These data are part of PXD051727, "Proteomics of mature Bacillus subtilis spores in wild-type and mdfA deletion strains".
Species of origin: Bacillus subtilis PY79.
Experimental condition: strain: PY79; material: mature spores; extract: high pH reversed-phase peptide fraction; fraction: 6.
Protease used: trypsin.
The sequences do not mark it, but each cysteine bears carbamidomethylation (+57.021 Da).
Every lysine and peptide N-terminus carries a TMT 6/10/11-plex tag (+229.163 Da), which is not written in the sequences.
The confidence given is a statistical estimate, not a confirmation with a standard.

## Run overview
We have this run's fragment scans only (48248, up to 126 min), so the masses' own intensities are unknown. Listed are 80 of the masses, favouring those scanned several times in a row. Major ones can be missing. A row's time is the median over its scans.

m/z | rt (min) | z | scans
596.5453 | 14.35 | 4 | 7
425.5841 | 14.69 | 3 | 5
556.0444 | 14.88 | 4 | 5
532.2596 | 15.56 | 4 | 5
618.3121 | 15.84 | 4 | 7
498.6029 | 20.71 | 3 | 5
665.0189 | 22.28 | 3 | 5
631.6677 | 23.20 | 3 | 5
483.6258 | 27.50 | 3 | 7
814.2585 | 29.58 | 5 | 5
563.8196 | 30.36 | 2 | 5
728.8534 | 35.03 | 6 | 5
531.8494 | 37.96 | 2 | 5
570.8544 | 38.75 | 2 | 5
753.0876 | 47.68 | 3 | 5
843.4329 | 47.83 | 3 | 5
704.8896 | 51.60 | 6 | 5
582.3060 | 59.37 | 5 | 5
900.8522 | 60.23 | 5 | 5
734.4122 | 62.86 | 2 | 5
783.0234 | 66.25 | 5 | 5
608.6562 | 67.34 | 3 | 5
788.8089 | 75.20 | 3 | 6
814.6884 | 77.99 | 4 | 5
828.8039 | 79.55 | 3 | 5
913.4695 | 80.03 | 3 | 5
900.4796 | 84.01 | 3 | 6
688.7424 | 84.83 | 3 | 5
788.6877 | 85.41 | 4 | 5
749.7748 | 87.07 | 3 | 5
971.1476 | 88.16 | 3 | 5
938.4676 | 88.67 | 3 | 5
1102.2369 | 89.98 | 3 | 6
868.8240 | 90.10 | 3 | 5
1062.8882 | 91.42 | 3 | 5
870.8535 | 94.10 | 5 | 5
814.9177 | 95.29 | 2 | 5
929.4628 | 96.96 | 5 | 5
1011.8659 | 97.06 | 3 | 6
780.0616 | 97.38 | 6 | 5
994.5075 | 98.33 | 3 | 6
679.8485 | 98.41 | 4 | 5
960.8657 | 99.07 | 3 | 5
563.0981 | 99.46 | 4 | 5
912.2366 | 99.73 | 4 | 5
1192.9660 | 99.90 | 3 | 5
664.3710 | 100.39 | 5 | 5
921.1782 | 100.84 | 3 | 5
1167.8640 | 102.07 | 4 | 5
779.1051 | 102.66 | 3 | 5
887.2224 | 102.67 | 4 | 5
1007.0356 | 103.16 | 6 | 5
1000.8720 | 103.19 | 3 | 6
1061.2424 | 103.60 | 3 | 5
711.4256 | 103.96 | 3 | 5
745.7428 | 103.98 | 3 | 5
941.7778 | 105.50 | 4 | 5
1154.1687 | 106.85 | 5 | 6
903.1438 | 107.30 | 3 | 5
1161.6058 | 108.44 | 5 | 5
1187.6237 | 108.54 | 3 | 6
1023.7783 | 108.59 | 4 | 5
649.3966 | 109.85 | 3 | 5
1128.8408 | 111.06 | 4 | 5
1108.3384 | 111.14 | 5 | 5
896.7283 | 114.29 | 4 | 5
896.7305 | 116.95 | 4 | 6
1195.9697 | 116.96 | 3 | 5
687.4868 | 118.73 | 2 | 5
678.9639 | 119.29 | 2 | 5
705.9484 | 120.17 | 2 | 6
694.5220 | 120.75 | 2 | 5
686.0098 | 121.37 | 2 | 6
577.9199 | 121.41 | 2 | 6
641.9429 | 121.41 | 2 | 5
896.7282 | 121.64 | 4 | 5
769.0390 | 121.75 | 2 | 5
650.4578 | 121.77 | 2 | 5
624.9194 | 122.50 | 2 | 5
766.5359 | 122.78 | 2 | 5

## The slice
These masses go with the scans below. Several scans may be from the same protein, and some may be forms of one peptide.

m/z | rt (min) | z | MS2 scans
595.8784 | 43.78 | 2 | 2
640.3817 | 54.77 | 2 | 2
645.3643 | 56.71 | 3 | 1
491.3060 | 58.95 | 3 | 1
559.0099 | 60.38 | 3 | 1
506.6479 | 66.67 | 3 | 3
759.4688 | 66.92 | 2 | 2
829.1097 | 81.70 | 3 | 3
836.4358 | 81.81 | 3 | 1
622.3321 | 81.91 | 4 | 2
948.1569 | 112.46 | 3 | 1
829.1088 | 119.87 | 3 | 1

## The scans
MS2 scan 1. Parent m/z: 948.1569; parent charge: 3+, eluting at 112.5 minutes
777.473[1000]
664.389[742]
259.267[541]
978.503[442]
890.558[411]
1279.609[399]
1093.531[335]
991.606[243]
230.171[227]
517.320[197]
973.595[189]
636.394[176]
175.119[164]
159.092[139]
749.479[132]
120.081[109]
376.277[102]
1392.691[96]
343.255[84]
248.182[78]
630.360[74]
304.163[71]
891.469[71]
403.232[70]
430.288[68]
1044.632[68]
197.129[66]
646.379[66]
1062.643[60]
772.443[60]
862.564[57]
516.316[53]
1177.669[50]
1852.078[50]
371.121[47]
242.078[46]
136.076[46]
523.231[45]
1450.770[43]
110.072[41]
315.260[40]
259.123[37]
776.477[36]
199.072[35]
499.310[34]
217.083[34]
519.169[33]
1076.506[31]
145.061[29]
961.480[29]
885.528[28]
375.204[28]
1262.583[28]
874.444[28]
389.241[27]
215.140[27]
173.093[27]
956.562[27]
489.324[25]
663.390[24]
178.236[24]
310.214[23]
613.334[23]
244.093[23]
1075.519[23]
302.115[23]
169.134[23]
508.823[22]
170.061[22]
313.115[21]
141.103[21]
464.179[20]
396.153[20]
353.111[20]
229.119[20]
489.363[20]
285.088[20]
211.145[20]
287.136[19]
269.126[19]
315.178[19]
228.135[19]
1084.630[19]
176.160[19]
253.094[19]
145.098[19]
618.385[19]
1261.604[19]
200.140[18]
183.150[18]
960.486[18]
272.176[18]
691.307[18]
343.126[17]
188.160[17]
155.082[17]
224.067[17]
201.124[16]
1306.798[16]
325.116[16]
Assignment: LSSFLITAN(deam)GSEIWDSNFNLVER
Confidence: 98%
From: 5-amino-6-(5-phospho-D-ribitylamino)uracil phosphatase YcsE (ycsE, P42962)
Ions assigned: 120.081 (imm F) | 145.061 (int GS) | 145.098 (int TA-CO) | 155.082 (int TA-H2O) | 159.092 (imm W) | 173.093 (int TA) | 175.119 (y1) | 197.129 (int IT-H2O) | 199.072 (int SE-H2O) | 200.140 (int NL-CO) | 201.124 (int VE-CO) | 215.140 (int IT) | 217.083 (int SE) | 228.135 (int NL) | 229.119 (int VE) | 230.171 (whole tag) | 244.093 (int AN(deam)G) | 287.136 (y2-NH3) | 302.115 (int WD) | 304.163 (y2) | 315.260 (a1) | 343.255 (b1) | 375.204 (int FNL) | 403.232 (y3) | 430.288 (b2) | 464.179 (int DSNF) | 489.324 (a3) | 499.310 (b3-H2O) | 516.316 (y4) | 517.320 (b3) | 613.334 (y5-NH3) | 630.360 (y5) | 636.394 (a4) | 646.379 (b4-H2O) | 664.389 (b4) | 749.479 (a5) | 777.473 (b5) | 862.564 (a6) | 874.444 (y7-NH3) | 890.558 (b6) | 891.469 (y7) | 960.486 (y8-H2O) | 961.480 (y8-NH3) | 973.595 (b7-H2O) | 978.503 (y8) | 991.606 (b7) | 1044.632 (b8-H2O) | 1062.643 (b8) | 1075.519 (y9-H2O) | 1076.506 (y9-NH3) | 1093.531 (y9) | 1177.669 (b9) | 1261.604 (y10-H2O) | 1262.583 (y10-NH3) | 1279.609 (y10) | 1392.691 (y11) | 1450.770 (b12)

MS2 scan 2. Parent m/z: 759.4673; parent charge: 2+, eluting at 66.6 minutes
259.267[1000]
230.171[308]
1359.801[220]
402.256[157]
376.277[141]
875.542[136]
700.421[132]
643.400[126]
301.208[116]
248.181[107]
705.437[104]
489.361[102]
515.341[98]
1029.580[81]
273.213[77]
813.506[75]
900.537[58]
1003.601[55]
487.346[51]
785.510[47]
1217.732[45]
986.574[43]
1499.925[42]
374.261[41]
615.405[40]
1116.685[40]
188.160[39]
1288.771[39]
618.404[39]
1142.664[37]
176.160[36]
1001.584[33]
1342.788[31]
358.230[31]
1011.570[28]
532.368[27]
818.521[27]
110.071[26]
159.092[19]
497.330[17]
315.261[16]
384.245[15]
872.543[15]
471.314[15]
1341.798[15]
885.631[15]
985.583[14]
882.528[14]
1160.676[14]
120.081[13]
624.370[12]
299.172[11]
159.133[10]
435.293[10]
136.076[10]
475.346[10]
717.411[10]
Assignment: ATLQGLSELK
Confidence: 99%
From: Small ribosomal subunit protein uS5 (rpsE, P21467)
Ions assigned: 230.171 (whole tag) | 273.213 (a1) | 299.172 (int LQG) | 301.208 (b1) | 374.261 (a2) | 376.277 (y1) | 384.245 (b2-H2O) | 402.256 (b2) | 487.346 (a3) | 489.361 (y2) | 497.330 (b3-H2O) | 515.341 (b3) | 615.405 (a4) | 618.404 (y3) | 643.400 (b4) | 700.421 (b5) | 705.437 (y4) | 785.510 (a6) | 813.506 (b6) | 818.521 (y5) | 872.543 (a7) | 875.542 (y6) | 882.528 (b7-H2O) | 900.537 (b7) | 985.583 (y7-H2O) | 986.574 (y7-NH3) | 1001.584 (a8) | 1003.601 (y7) | 1011.570 (b8-H2O) | 1029.580 (b8) | 1116.685 (y8) | 1142.664 (b9) | 1217.732 (y9)

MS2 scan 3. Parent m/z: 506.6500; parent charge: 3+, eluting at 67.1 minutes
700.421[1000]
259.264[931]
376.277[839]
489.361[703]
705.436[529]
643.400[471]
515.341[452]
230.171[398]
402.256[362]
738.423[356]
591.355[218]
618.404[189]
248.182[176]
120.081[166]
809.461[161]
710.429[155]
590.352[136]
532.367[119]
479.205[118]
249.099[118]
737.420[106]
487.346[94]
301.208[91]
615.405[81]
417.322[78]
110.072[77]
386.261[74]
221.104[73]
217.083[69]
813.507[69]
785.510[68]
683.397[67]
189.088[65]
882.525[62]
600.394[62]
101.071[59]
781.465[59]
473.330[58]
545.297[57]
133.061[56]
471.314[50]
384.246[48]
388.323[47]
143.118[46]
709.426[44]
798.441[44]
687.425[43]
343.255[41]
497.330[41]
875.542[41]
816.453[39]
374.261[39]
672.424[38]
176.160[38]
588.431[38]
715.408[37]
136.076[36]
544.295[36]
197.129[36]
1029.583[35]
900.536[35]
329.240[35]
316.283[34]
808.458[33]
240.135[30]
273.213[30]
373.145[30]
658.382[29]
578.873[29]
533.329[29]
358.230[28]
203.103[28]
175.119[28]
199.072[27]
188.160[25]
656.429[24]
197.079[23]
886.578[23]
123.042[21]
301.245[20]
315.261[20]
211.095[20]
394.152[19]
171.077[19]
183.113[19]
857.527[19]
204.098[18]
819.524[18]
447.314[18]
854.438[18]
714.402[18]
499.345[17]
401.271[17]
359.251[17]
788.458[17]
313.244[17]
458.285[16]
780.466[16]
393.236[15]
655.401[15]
Same neutral mass as scan 2, in a different charge state and at about the same time. Shared peaks include that scan's b6, b7, b8, y1, y2, y3, y4 and y6.
Assignment: ATLQGLSELK
Confidence: 99%
From: Small ribosomal subunit protein uS5 (rpsE, P21467)
Ions assigned: 101.071 (imm Q) | 189.088 (int SE-CO) | 199.072 (int SE-H2O) | 217.083 (int SE) | 230.171 (whole tag) | 273.213 (a1) | 301.208 (b1) | 359.251 (y1-NH3) | 374.261 (a2) | 376.277 (y1) | 384.246 (b2-H2O) | 402.256 (b2) | 487.346 (a3) | 489.361 (y2) | 497.330 (b3-H2O) | 515.341 (b3) | 600.394 (y3-H2O) | 615.405 (a4) | 618.404 (y3) | 643.400 (b4) | 672.424 (a5) | 683.397 (b5-NH3) | 687.425 (y4-H2O) | 700.421 (b5) | 705.436 (y4) | 785.510 (a6) | 813.507 (b6) | 857.527 (y6-H2O) | 875.542 (y6) | 882.525 (b7-H2O) | 900.536 (b7) | 1029.583 (b8)

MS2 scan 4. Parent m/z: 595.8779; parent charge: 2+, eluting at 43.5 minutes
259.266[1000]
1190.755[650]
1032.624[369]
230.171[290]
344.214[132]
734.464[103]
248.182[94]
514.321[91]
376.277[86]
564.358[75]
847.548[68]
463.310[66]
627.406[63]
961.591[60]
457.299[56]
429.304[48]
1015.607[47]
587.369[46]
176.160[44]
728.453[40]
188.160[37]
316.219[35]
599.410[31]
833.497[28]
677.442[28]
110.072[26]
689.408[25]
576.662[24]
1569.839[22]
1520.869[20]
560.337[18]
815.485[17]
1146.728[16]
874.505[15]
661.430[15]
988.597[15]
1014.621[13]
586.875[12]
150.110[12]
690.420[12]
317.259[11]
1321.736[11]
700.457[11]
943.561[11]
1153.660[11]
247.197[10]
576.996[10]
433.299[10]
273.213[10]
Assignment: NLGLTSK
Confidence: 99%
From: Phospho-N-acetylmuramoyl-pentapeptide-transferase (mraY, Q03521)
Ions assigned: 230.171 (whole tag) | 316.219 (a1) | 344.214 (b1) | 376.277 (y1) | 429.304 (a2) | 457.299 (b2) | 463.310 (y2) | 514.321 (b3) | 564.358 (y3) | 586.875 (prec-H2O++) | 587.369 (prec-NH3++) | 599.410 (a4) | 627.406 (b4) | 677.442 (y4) | 700.457 (a5) | 728.453 (b5) | 734.464 (y5) | 815.485 (b6) | 847.548 (y6) | 1190.755 (prec)

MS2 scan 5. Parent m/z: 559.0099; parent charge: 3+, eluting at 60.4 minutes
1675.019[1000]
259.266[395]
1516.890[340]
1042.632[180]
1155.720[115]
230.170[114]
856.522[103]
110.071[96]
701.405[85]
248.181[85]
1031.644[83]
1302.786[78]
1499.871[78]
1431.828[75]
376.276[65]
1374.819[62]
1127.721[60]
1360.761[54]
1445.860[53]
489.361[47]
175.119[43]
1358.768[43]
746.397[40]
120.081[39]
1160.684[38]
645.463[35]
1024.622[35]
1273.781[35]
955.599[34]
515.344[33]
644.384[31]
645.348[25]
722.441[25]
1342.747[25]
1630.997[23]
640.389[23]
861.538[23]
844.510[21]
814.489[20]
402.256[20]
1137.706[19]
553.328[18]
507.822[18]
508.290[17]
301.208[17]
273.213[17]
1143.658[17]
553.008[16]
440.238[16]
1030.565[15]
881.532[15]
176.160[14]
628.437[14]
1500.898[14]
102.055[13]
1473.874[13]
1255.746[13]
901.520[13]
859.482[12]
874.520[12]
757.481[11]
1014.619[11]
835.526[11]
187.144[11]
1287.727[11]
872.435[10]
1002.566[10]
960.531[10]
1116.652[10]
Against scan 3, the neutral mass is about 157.08 Da heavier. Shared peaks include scan 3's b1, b2 and b3.
Assignment: ATLQ(deam)GLSELKR
Confidence: 99%
From: Small ribosomal subunit protein uS5 (rpsE, P21467)
Ions assigned: 102.055 (imm E) | 175.119 (y1) | 230.170 (whole tag) | 273.213 (a1) | 301.208 (b1) | 402.256 (b2) | 515.344 (b3) | 553.008 (prec-H2O+++) | 628.437 (y3-NH3) | 644.384 (b4) | 645.463 (y3) | 701.405 (b5) | 757.481 (y4-NH3) | 814.489 (b6) | 844.510 (y5-NH3) | 861.538 (y5) | 901.520 (b7) | 1002.566 (a8) | 1014.619 (y7-NH3) | 1030.565 (b8) | 1031.644 (y7) | 1143.658 (b9) | 1160.684 (y8) | 1273.781 (y9) | 1374.819 (y10) | 1500.898 (b10) | 1675.019 (prec)

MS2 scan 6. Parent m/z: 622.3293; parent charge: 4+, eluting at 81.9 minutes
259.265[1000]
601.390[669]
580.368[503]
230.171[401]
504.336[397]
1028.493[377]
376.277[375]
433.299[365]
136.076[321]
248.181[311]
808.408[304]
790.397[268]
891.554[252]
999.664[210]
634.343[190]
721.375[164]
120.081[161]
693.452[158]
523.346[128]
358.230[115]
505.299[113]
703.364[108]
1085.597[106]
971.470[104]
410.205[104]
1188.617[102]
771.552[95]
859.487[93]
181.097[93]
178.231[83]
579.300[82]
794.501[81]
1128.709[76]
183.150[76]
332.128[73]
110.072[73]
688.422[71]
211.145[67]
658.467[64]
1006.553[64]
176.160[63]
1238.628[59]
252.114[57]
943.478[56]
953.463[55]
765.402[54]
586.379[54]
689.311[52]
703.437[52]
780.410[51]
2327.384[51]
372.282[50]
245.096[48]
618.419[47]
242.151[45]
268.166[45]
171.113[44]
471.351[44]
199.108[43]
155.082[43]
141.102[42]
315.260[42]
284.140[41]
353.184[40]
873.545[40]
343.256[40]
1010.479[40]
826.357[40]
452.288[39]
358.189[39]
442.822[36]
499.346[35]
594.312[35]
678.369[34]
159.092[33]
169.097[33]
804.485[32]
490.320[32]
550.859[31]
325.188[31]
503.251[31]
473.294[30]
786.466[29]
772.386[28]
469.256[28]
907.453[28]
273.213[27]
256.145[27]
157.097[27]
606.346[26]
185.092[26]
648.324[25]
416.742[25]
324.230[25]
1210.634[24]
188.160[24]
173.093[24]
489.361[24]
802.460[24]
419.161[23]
Assignment: QFESSYGPLLQ(deam)FGNSPAGK
Confidence: 75%
Other possibilities: QFESSYGPLLQFGNSPAGK isolated at M+1 (15%)
A deamidated peptide is hard to tell from a heavier isotope of the unmodified one.
From: Protein CotJB (cotJB, Q45537)
Ions assigned under the best match: 120.081 (imm F) | 136.076 (imm Y) | 141.102 (int PA-CO) | 155.082 (int GP) | 157.097 (int SP-CO) | 169.097 (int PA) | 183.150 (int PL-CO) | 185.092 (int SP) | 211.145 (int PL) | 230.171 (whole tag) | 268.166 (int GPL) | 324.230 (int PLL) | 358.230 (b1) | 376.277 (y1) | 433.299 (y2) | 504.336 (y3) | 505.299 (b2) | 601.390 (y4) | 606.346 (a3) | 634.343 (b3) | 688.422 (y5) | 703.364 (b4-H2O) | 721.375 (b4) | 780.410 (a5) | 790.397 (b5-H2O) | 802.460 (y6) | 808.408 (b5) | 859.487 (y7) | 943.478 (a6) | 953.463 (b6-H2O) | 971.470 (b6) | 1006.553 (y8) | 1010.479 (b7-H2O) | 1028.493 (b7) | 1210.634 (a9) | 1238.628 (b9)

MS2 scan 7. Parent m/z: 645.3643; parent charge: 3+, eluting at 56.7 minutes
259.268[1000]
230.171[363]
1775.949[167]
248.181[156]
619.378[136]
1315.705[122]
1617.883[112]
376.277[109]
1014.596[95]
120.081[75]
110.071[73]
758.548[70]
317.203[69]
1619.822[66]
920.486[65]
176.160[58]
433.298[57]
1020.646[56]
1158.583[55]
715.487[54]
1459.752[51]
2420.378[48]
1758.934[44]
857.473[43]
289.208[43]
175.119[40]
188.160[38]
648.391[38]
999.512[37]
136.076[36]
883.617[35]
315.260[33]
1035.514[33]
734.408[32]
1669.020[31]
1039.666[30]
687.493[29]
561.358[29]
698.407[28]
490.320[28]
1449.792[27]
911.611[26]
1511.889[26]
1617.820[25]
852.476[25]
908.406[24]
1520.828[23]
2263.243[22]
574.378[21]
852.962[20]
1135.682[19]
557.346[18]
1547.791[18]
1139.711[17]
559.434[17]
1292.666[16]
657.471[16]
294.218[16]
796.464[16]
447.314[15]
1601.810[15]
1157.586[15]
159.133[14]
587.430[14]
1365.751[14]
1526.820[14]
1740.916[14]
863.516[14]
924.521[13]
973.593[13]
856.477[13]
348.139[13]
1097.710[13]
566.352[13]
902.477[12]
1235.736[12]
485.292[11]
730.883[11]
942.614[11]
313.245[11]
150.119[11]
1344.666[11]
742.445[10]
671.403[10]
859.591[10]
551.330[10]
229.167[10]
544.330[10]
Assignment: SPAGKDWDWGK
Confidence: 99%
From: Protein CotJB (cotJB, Q45537)
Ions assigned: 230.171 (whole tag) | 289.208 (a1) | 317.203 (b1) | 376.277 (y1) | 433.298 (y2) | 485.292 (b3) | 619.378 (y3) | 698.407 (int PAGKD) | 734.408 (y4) | 902.477 (y5-H2O) | 920.486 (y5) | 1014.596 (b6) | 1035.514 (y6) | 1315.705 (b8) | 1449.792 (y8) | 1520.828 (y9) | 1617.883 (y10)

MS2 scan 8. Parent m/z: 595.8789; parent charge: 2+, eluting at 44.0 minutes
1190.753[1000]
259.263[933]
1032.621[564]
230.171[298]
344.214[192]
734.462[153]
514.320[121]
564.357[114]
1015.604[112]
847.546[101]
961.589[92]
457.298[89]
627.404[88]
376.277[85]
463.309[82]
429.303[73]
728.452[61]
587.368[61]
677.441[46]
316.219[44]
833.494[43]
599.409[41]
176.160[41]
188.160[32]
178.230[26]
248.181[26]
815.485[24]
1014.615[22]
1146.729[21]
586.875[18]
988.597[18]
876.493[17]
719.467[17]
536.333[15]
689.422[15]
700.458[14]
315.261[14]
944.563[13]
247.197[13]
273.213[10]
Same precursor as scan 4. The peaks in common include that scan's b5, b6, y1, y2, y3, y4, y5 and y6.
Assignment: NLGLTSK
Confidence: 99%
From: Phospho-N-acetylmuramoyl-pentapeptide-transferase (mraY, Q03521)
Ions assigned: 230.171 (whole tag) | 316.219 (a1) | 344.214 (b1) | 376.277 (y1) | 429.303 (a2) | 457.298 (b2) | 463.309 (y2) | 514.320 (b3) | 564.357 (y3) | 586.875 (prec-H2O++) | 587.368 (prec-NH3++) | 599.409 (a4) | 627.404 (b4) | 677.441 (y4) | 700.458 (a5) | 728.452 (b5) | 734.462 (y5) | 815.485 (b6) | 847.546 (y6) | 1190.753 (prec)

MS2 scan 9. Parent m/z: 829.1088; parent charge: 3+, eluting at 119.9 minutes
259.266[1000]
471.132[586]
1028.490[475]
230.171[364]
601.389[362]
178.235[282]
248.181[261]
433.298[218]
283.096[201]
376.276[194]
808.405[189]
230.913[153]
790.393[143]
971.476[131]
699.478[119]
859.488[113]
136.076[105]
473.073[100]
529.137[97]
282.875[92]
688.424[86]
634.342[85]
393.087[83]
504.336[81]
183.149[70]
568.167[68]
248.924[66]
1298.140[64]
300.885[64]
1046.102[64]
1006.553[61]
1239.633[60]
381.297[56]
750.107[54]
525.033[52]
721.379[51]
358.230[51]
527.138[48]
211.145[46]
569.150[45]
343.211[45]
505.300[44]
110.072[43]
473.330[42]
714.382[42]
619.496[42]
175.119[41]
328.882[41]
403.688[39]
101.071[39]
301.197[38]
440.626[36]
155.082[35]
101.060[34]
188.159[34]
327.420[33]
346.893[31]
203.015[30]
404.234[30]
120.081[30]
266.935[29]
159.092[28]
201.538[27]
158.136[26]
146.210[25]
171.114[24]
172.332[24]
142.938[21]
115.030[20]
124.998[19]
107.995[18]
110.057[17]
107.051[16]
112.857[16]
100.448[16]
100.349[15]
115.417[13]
Assignment: QFESSYGPLLQFGNSPAGK
Confidence: 99%
From: Protein CotJB (cotJB, Q45537)
Ions assigned: 101.071 (imm Q) | 120.081 (imm F) | 136.076 (imm Y) | 230.171 (whole tag) | 301.197 (y4++) | 358.230 (b1) | 376.276 (y1) | 433.298 (y2) | 504.336 (y3) | 505.300 (b2) | 601.389 (y4) | 634.342 (b3) | 688.424 (y5) | 721.379 (b4) | 790.393 (b5-H2O) | 808.405 (b5) | 859.488 (y7) | 971.476 (b6) | 1006.553 (y8) | 1028.490 (b7)

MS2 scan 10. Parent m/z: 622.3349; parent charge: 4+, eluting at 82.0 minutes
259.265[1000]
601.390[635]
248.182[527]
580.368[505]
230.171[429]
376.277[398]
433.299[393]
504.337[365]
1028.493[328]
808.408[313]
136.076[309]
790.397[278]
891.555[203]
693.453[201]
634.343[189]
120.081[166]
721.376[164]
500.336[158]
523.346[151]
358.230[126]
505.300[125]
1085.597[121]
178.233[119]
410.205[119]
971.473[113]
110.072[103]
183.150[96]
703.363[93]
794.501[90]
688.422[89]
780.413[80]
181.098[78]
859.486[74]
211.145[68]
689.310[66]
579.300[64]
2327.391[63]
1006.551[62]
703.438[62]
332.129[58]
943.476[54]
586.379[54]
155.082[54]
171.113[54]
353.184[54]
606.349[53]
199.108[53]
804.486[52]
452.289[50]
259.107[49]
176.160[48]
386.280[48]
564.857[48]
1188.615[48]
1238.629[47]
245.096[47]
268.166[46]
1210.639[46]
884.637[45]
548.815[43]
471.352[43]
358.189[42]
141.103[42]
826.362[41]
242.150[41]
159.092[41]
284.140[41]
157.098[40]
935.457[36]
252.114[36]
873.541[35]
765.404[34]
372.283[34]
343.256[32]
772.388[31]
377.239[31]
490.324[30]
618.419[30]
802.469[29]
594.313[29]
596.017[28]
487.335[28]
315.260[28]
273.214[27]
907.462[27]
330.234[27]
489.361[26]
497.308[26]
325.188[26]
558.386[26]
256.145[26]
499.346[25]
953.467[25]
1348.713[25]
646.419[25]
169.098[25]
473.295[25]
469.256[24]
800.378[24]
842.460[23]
Assignment: QFESSYGPLLQFGNSPAGK isolated at M+1
Confidence: 98%
From: Protein CotJB (cotJB, Q45537)
Ions assigned: 120.081 (imm F) | 136.076 (imm Y) | 141.103 (int PA-CO) | 155.082 (int GP) | 169.098 (int PA) | 183.150 (int PL-CO) | 211.145 (int PL) | 230.171 (whole tag) | 242.150 (int LQ) | 259.107 (int GNS) | 268.166 (int GPL) | 330.234 (a1) | 358.230 (b1) | 376.277 (y1) | 433.299 (y2) | 452.289 (int PLLQ) | 504.337 (y3) | 505.300 (b2) | 601.390 (y4) | 606.349 (a3) | 634.343 (b3) | 688.422 (y5) | 703.363 (b4-H2O) | 721.376 (b4) | 780.413 (a5) | 790.397 (b5-H2O) | 802.469 (y6) | 808.408 (b5) | 842.460 (y7-NH3) | 859.486 (y7) | 943.476 (a6) | 953.467 (b6-H2O) | 971.473 (b6) | 1006.551 (y8) | 1028.493 (b7) | 1210.639 (a9) | 1238.629 (b9)

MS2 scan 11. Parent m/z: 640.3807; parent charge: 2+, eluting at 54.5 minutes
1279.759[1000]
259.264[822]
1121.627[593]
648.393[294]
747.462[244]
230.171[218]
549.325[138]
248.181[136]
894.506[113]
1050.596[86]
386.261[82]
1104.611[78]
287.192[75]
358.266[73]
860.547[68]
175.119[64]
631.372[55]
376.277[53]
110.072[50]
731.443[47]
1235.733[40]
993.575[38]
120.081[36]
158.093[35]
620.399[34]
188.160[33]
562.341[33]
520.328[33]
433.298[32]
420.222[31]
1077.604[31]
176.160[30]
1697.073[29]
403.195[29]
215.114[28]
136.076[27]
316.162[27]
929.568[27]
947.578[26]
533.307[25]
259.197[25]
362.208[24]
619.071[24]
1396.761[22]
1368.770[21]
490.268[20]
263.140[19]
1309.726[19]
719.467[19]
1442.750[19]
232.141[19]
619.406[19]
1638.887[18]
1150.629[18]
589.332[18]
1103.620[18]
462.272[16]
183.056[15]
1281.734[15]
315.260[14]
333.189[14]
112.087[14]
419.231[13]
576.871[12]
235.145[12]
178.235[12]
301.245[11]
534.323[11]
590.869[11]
Assignment: GVYVVISTGR
Confidence: 99%
From: 5-amino-6-(5-phospho-D-ribitylamino)uracil phosphatase YcsE (ycsE, P42962)
Ions assigned: 112.087 (imm R-NH3) | 136.076 (imm Y) | 158.093 (y1-NH3) | 175.119 (y1) | 215.114 (y2-NH3) | 230.171 (whole tag) | 232.141 (y2) | 259.197 (a1) | 287.192 (b1) | 316.162 (y3-NH3) | 333.189 (y3) | 358.266 (a2) | 362.208 (int VYV) | 386.261 (b2) | 403.195 (y4-NH3) | 420.222 (y4) | 533.307 (y5) | 549.325 (b3) | 620.399 (a4) | 648.393 (b4) | 719.467 (a5) | 731.443 (y7) | 747.462 (b5) | 860.547 (b6) | 894.506 (y8) | 929.568 (b7-H2O) | 947.578 (b7) | 993.575 (y9) | 1279.759 (prec)

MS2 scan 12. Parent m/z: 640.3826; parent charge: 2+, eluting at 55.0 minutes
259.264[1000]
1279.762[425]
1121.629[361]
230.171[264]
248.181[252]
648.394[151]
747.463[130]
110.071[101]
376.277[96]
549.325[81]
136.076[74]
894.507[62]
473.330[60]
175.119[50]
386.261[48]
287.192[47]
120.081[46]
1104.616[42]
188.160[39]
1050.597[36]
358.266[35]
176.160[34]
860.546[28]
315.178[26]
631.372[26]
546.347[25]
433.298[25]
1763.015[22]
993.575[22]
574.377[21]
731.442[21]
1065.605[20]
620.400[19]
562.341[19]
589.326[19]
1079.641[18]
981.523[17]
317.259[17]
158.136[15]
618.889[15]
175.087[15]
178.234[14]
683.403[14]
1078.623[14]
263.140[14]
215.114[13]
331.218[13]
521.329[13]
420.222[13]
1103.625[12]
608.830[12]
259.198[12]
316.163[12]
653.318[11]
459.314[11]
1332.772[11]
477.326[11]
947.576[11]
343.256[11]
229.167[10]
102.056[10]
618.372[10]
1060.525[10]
Same precursor as scan 11. Shared peaks include scan 11's b5, b6, b7, y1, y4, y7, y8 and y9.
Assignment: GVYVVISTGR
Confidence: 99%
From: 5-amino-6-(5-phospho-D-ribitylamino)uracil phosphatase YcsE (ycsE, P42962)
Ions assigned: 136.076 (imm Y) | 175.119 (y1) | 215.114 (y2-NH3) | 230.171 (whole tag) | 259.198 (a1) | 287.192 (b1) | 315.178 (y3-H2O) | 316.163 (y3-NH3) | 358.266 (a2) | 386.261 (b2) | 420.222 (y4) | 521.329 (a3) | 549.325 (b3) | 620.400 (a4) | 631.372 (prec-H2O++) | 648.394 (b4) | 731.442 (y7) | 747.463 (b5) | 860.546 (b6) | 894.507 (y8) | 947.576 (b7) | 993.575 (y9) | 1279.762 (prec)

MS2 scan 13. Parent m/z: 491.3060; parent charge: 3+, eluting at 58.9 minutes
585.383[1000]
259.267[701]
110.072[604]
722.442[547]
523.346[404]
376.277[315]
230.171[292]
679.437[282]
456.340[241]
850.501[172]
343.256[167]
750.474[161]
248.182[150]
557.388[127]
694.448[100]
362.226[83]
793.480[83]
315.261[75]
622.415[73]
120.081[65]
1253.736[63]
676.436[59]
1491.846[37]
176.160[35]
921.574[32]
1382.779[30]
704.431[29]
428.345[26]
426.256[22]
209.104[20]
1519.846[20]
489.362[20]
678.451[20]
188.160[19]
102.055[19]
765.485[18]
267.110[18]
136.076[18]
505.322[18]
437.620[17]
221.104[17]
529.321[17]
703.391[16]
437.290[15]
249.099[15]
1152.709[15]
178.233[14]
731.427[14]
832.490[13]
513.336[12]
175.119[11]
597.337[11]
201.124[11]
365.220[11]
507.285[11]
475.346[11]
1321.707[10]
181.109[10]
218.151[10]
Assignment: ILEHAGVFK
Confidence: 99%
From: Galactose-1-phosphate uridylyltransferase (galT, P39575)
Ions assigned: 102.055 (imm E) | 110.072 (imm H) | 120.081 (imm F) | 181.109 (int HA-CO) | 209.104 (int HA) | 230.171 (whole tag) | 249.099 (int EH-H2O) | 267.110 (int EH) | 315.261 (a1) | 343.256 (b1) | 376.277 (y1) | 428.345 (a2) | 456.340 (b2) | 523.346 (y2) | 557.388 (a3) | 585.383 (b3) | 622.415 (y3) | 679.437 (y4) | 694.448 (a4) | 704.431 (b4-H2O) | 722.442 (b4) | 750.474 (y5) | 765.485 (a5) | 793.480 (b5) | 832.490 (b6-H2O) | 850.501 (b6)

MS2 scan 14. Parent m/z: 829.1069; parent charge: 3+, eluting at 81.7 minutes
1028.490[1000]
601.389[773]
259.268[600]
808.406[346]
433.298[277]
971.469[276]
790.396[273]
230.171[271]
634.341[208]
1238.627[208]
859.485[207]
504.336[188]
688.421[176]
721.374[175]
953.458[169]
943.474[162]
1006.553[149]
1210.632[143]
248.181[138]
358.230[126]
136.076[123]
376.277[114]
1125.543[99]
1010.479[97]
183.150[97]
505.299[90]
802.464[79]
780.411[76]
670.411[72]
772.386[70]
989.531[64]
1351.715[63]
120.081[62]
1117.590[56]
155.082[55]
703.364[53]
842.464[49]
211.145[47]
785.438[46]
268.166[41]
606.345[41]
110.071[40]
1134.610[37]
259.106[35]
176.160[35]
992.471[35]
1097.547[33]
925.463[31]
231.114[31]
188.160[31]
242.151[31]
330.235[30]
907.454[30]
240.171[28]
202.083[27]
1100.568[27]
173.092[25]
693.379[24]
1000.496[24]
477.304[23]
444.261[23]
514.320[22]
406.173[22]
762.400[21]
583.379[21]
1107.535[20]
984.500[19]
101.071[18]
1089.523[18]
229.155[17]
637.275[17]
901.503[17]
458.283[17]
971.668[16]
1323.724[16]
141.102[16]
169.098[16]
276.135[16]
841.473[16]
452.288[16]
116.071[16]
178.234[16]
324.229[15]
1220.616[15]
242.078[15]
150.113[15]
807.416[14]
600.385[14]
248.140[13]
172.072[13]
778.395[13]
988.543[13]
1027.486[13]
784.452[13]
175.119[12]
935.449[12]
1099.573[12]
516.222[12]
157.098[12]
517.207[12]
The same precursor as scan 9, but 38 min earlier. The peaks in common include scan 9's b7, y1, y2, y3, y4, y5, y7 and y8.
Assignment: QFESSYGPLLQFGNSPAGK
Confidence: 99%
From: Protein CotJB (cotJB, Q45537)
Ions assigned: 101.071 (imm Q) | 120.081 (imm F) | 136.076 (imm Y) | 141.102 (int PA-CO) | 155.082 (int GP) | 169.098 (int PA) | 172.072 (int GN) | 183.150 (int PL-CO) | 202.083 (int NS) | 211.145 (int PL) | 230.171 (whole tag) | 242.151 (int LQ) | 248.140 (int QF-CO) | 259.106 (int GNS) | 268.166 (int GPL) | 276.135 (int QF) | 324.229 (int PLL) | 330.235 (a1) | 358.230 (b1) | 376.277 (y1) | 406.173 (int FGNS) | 433.298 (y2) | 452.288 (int PLLQ) | 477.304 (a2) | 504.336 (y3) | 505.299 (b2) | 583.379 (y4-H2O) | 601.389 (y4) | 606.345 (a3) | 634.341 (b3) | 670.411 (y5-H2O) | 688.421 (y5) | 693.379 (a4) | 703.364 (b4-H2O) | 721.374 (b4) | 780.411 (a5) | 784.452 (y6-H2O) | 785.438 (y6-NH3) | 790.396 (b5-H2O) | 802.464 (y6) | 808.406 (b5) | 841.473 (y7-H2O) | 842.464 (y7-NH3) | 859.485 (y7) | 943.474 (a6) | 953.458 (b6-H2O) | 971.469 (b6) | 988.543 (y8-H2O) | 989.531 (y8-NH3) | 1000.496 (a7) | 1006.553 (y8) | 1010.479 (b7-H2O) | 1028.490 (b7) | 1097.547 (a8) | 1107.535 (b8-H2O) | 1117.590 (y9-NH3) | 1125.543 (b8) | 1134.610 (y9) | 1210.632 (a9) | 1220.616 (b9-H2O) | 1238.627 (b9) | 1323.724 (a10) | 1351.715 (b10)

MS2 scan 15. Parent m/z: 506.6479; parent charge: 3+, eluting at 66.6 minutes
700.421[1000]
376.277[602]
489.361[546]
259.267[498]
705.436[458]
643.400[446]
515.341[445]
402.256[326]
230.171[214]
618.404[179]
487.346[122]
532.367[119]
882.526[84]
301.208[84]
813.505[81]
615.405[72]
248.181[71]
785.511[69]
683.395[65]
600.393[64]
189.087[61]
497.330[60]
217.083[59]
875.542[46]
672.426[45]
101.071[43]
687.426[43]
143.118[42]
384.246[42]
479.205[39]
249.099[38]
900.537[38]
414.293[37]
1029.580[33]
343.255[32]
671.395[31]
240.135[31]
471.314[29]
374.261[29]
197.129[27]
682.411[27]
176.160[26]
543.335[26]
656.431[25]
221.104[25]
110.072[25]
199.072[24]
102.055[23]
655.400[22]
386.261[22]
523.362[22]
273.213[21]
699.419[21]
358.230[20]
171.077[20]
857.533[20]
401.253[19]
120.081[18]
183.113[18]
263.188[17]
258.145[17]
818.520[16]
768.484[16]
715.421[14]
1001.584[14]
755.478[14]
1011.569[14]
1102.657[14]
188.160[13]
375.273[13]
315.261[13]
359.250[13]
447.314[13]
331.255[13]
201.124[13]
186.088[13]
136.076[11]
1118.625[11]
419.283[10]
The same neutral mass as scan 2, at another charge and at about the same time. Shared peaks include that scan's b7, b8, y1, y2, y3, y4, y5 and y6.
Assignment: ATLQGLSELK
Confidence: 99%
From: Small ribosomal subunit protein uS5 (rpsE, P21467)
Ions assigned: 101.071 (imm Q) | 102.055 (imm E) | 183.113 (int LS-H2O) | 186.088 (int QG) | 189.087 (int SE-CO) | 199.072 (int SE-H2O) | 201.124 (int LS) | 217.083 (int SE) | 230.171 (whole tag) | 240.135 (int GLS-H2O) | 258.145 (int GLS) | 273.213 (a1) | 301.208 (b1) | 359.250 (y1-NH3) | 374.261 (a2) | 376.277 (y1) | 384.246 (b2-H2O) | 401.253 (y5-NH3++) | 402.256 (b2) | 487.346 (a3) | 489.361 (y2) | 497.330 (b3-H2O) | 515.341 (b3) | 600.393 (y3-H2O) | 615.405 (a4) | 618.404 (y3) | 643.400 (b4) | 672.426 (a5) | 682.411 (b5-H2O) | 683.395 (b5-NH3) | 687.426 (y4-H2O) | 700.421 (b5) | 705.436 (y4) | 785.511 (a6) | 813.505 (b6) | 818.520 (y5) | 857.533 (y6-H2O) | 875.542 (y6) | 882.526 (b7-H2O) | 900.537 (b7) | 1001.584 (a8) | 1011.569 (b8-H2O) | 1029.580 (b8)

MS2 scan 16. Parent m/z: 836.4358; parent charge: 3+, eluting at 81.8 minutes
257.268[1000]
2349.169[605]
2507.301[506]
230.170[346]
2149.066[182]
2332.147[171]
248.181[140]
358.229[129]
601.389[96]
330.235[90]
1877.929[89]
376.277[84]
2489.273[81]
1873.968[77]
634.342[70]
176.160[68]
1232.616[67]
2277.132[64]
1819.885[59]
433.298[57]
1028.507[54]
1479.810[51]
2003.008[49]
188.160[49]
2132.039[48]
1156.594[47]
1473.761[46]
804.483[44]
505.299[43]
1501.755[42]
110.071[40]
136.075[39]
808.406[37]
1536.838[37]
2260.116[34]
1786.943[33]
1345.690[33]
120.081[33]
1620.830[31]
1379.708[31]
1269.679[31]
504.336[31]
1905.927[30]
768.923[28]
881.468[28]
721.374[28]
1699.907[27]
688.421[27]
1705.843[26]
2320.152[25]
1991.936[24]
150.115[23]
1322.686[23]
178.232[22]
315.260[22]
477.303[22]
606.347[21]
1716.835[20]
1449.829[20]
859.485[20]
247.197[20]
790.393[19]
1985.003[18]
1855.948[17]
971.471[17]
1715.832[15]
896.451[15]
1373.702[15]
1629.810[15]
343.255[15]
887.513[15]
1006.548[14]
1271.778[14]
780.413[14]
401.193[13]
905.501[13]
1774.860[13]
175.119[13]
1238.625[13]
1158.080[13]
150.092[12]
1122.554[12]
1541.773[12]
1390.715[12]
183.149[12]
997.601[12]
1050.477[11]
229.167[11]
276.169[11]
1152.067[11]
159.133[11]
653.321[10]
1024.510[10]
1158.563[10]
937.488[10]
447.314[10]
Assignment: none found

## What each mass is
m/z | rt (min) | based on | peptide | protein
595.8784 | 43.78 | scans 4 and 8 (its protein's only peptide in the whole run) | NLGLTSK | mraY (rests on one peptide)
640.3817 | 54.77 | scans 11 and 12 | GVYVVISTGR | ycsE
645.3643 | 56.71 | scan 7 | SPAGKDWDWGK | cotJB
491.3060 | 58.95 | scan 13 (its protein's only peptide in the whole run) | ILEHAGVFK | galT (rests on one peptide)
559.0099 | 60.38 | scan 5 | ATLQ(deam)GLSELKR | rpsE
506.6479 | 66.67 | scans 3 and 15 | ATLQGLSELK | rpsE
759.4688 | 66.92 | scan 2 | ATLQGLSELK | rpsE
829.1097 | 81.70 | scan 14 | QFESSYGPLLQFGNSPAGK | cotJB
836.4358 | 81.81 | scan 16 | unknown | -
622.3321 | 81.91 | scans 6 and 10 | QFESSYGPLLQFGNSPAGK isolated at M+1 | cotJB
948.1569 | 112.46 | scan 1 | LSSFLITAN(deam)GSEIWDSNFNLVER | ycsE
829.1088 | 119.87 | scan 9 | QFESSYGPLLQFGNSPAGK | cotJB

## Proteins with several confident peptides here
- Scans 1, 11 and 12: 2 peptides of 5-amino-6-(5-phospho-D-ribitylamino)uracil phosphatase YcsE (ycsE, P42962). These scans cover residues 43-52 and 66-88 of its 249 residues.
- Scans 2, 3, 5 and 15: 2 peptides of Small ribosomal subunit protein uS5 (rpsE, P21467). These scans cover residues 139-149 of its 166 residues.
- Scans 6, 7, 9, 10 and 14: 2 peptides of Protein CotJB (cotJB, Q45537). These scans cover residues 56-80 of its 87 residues.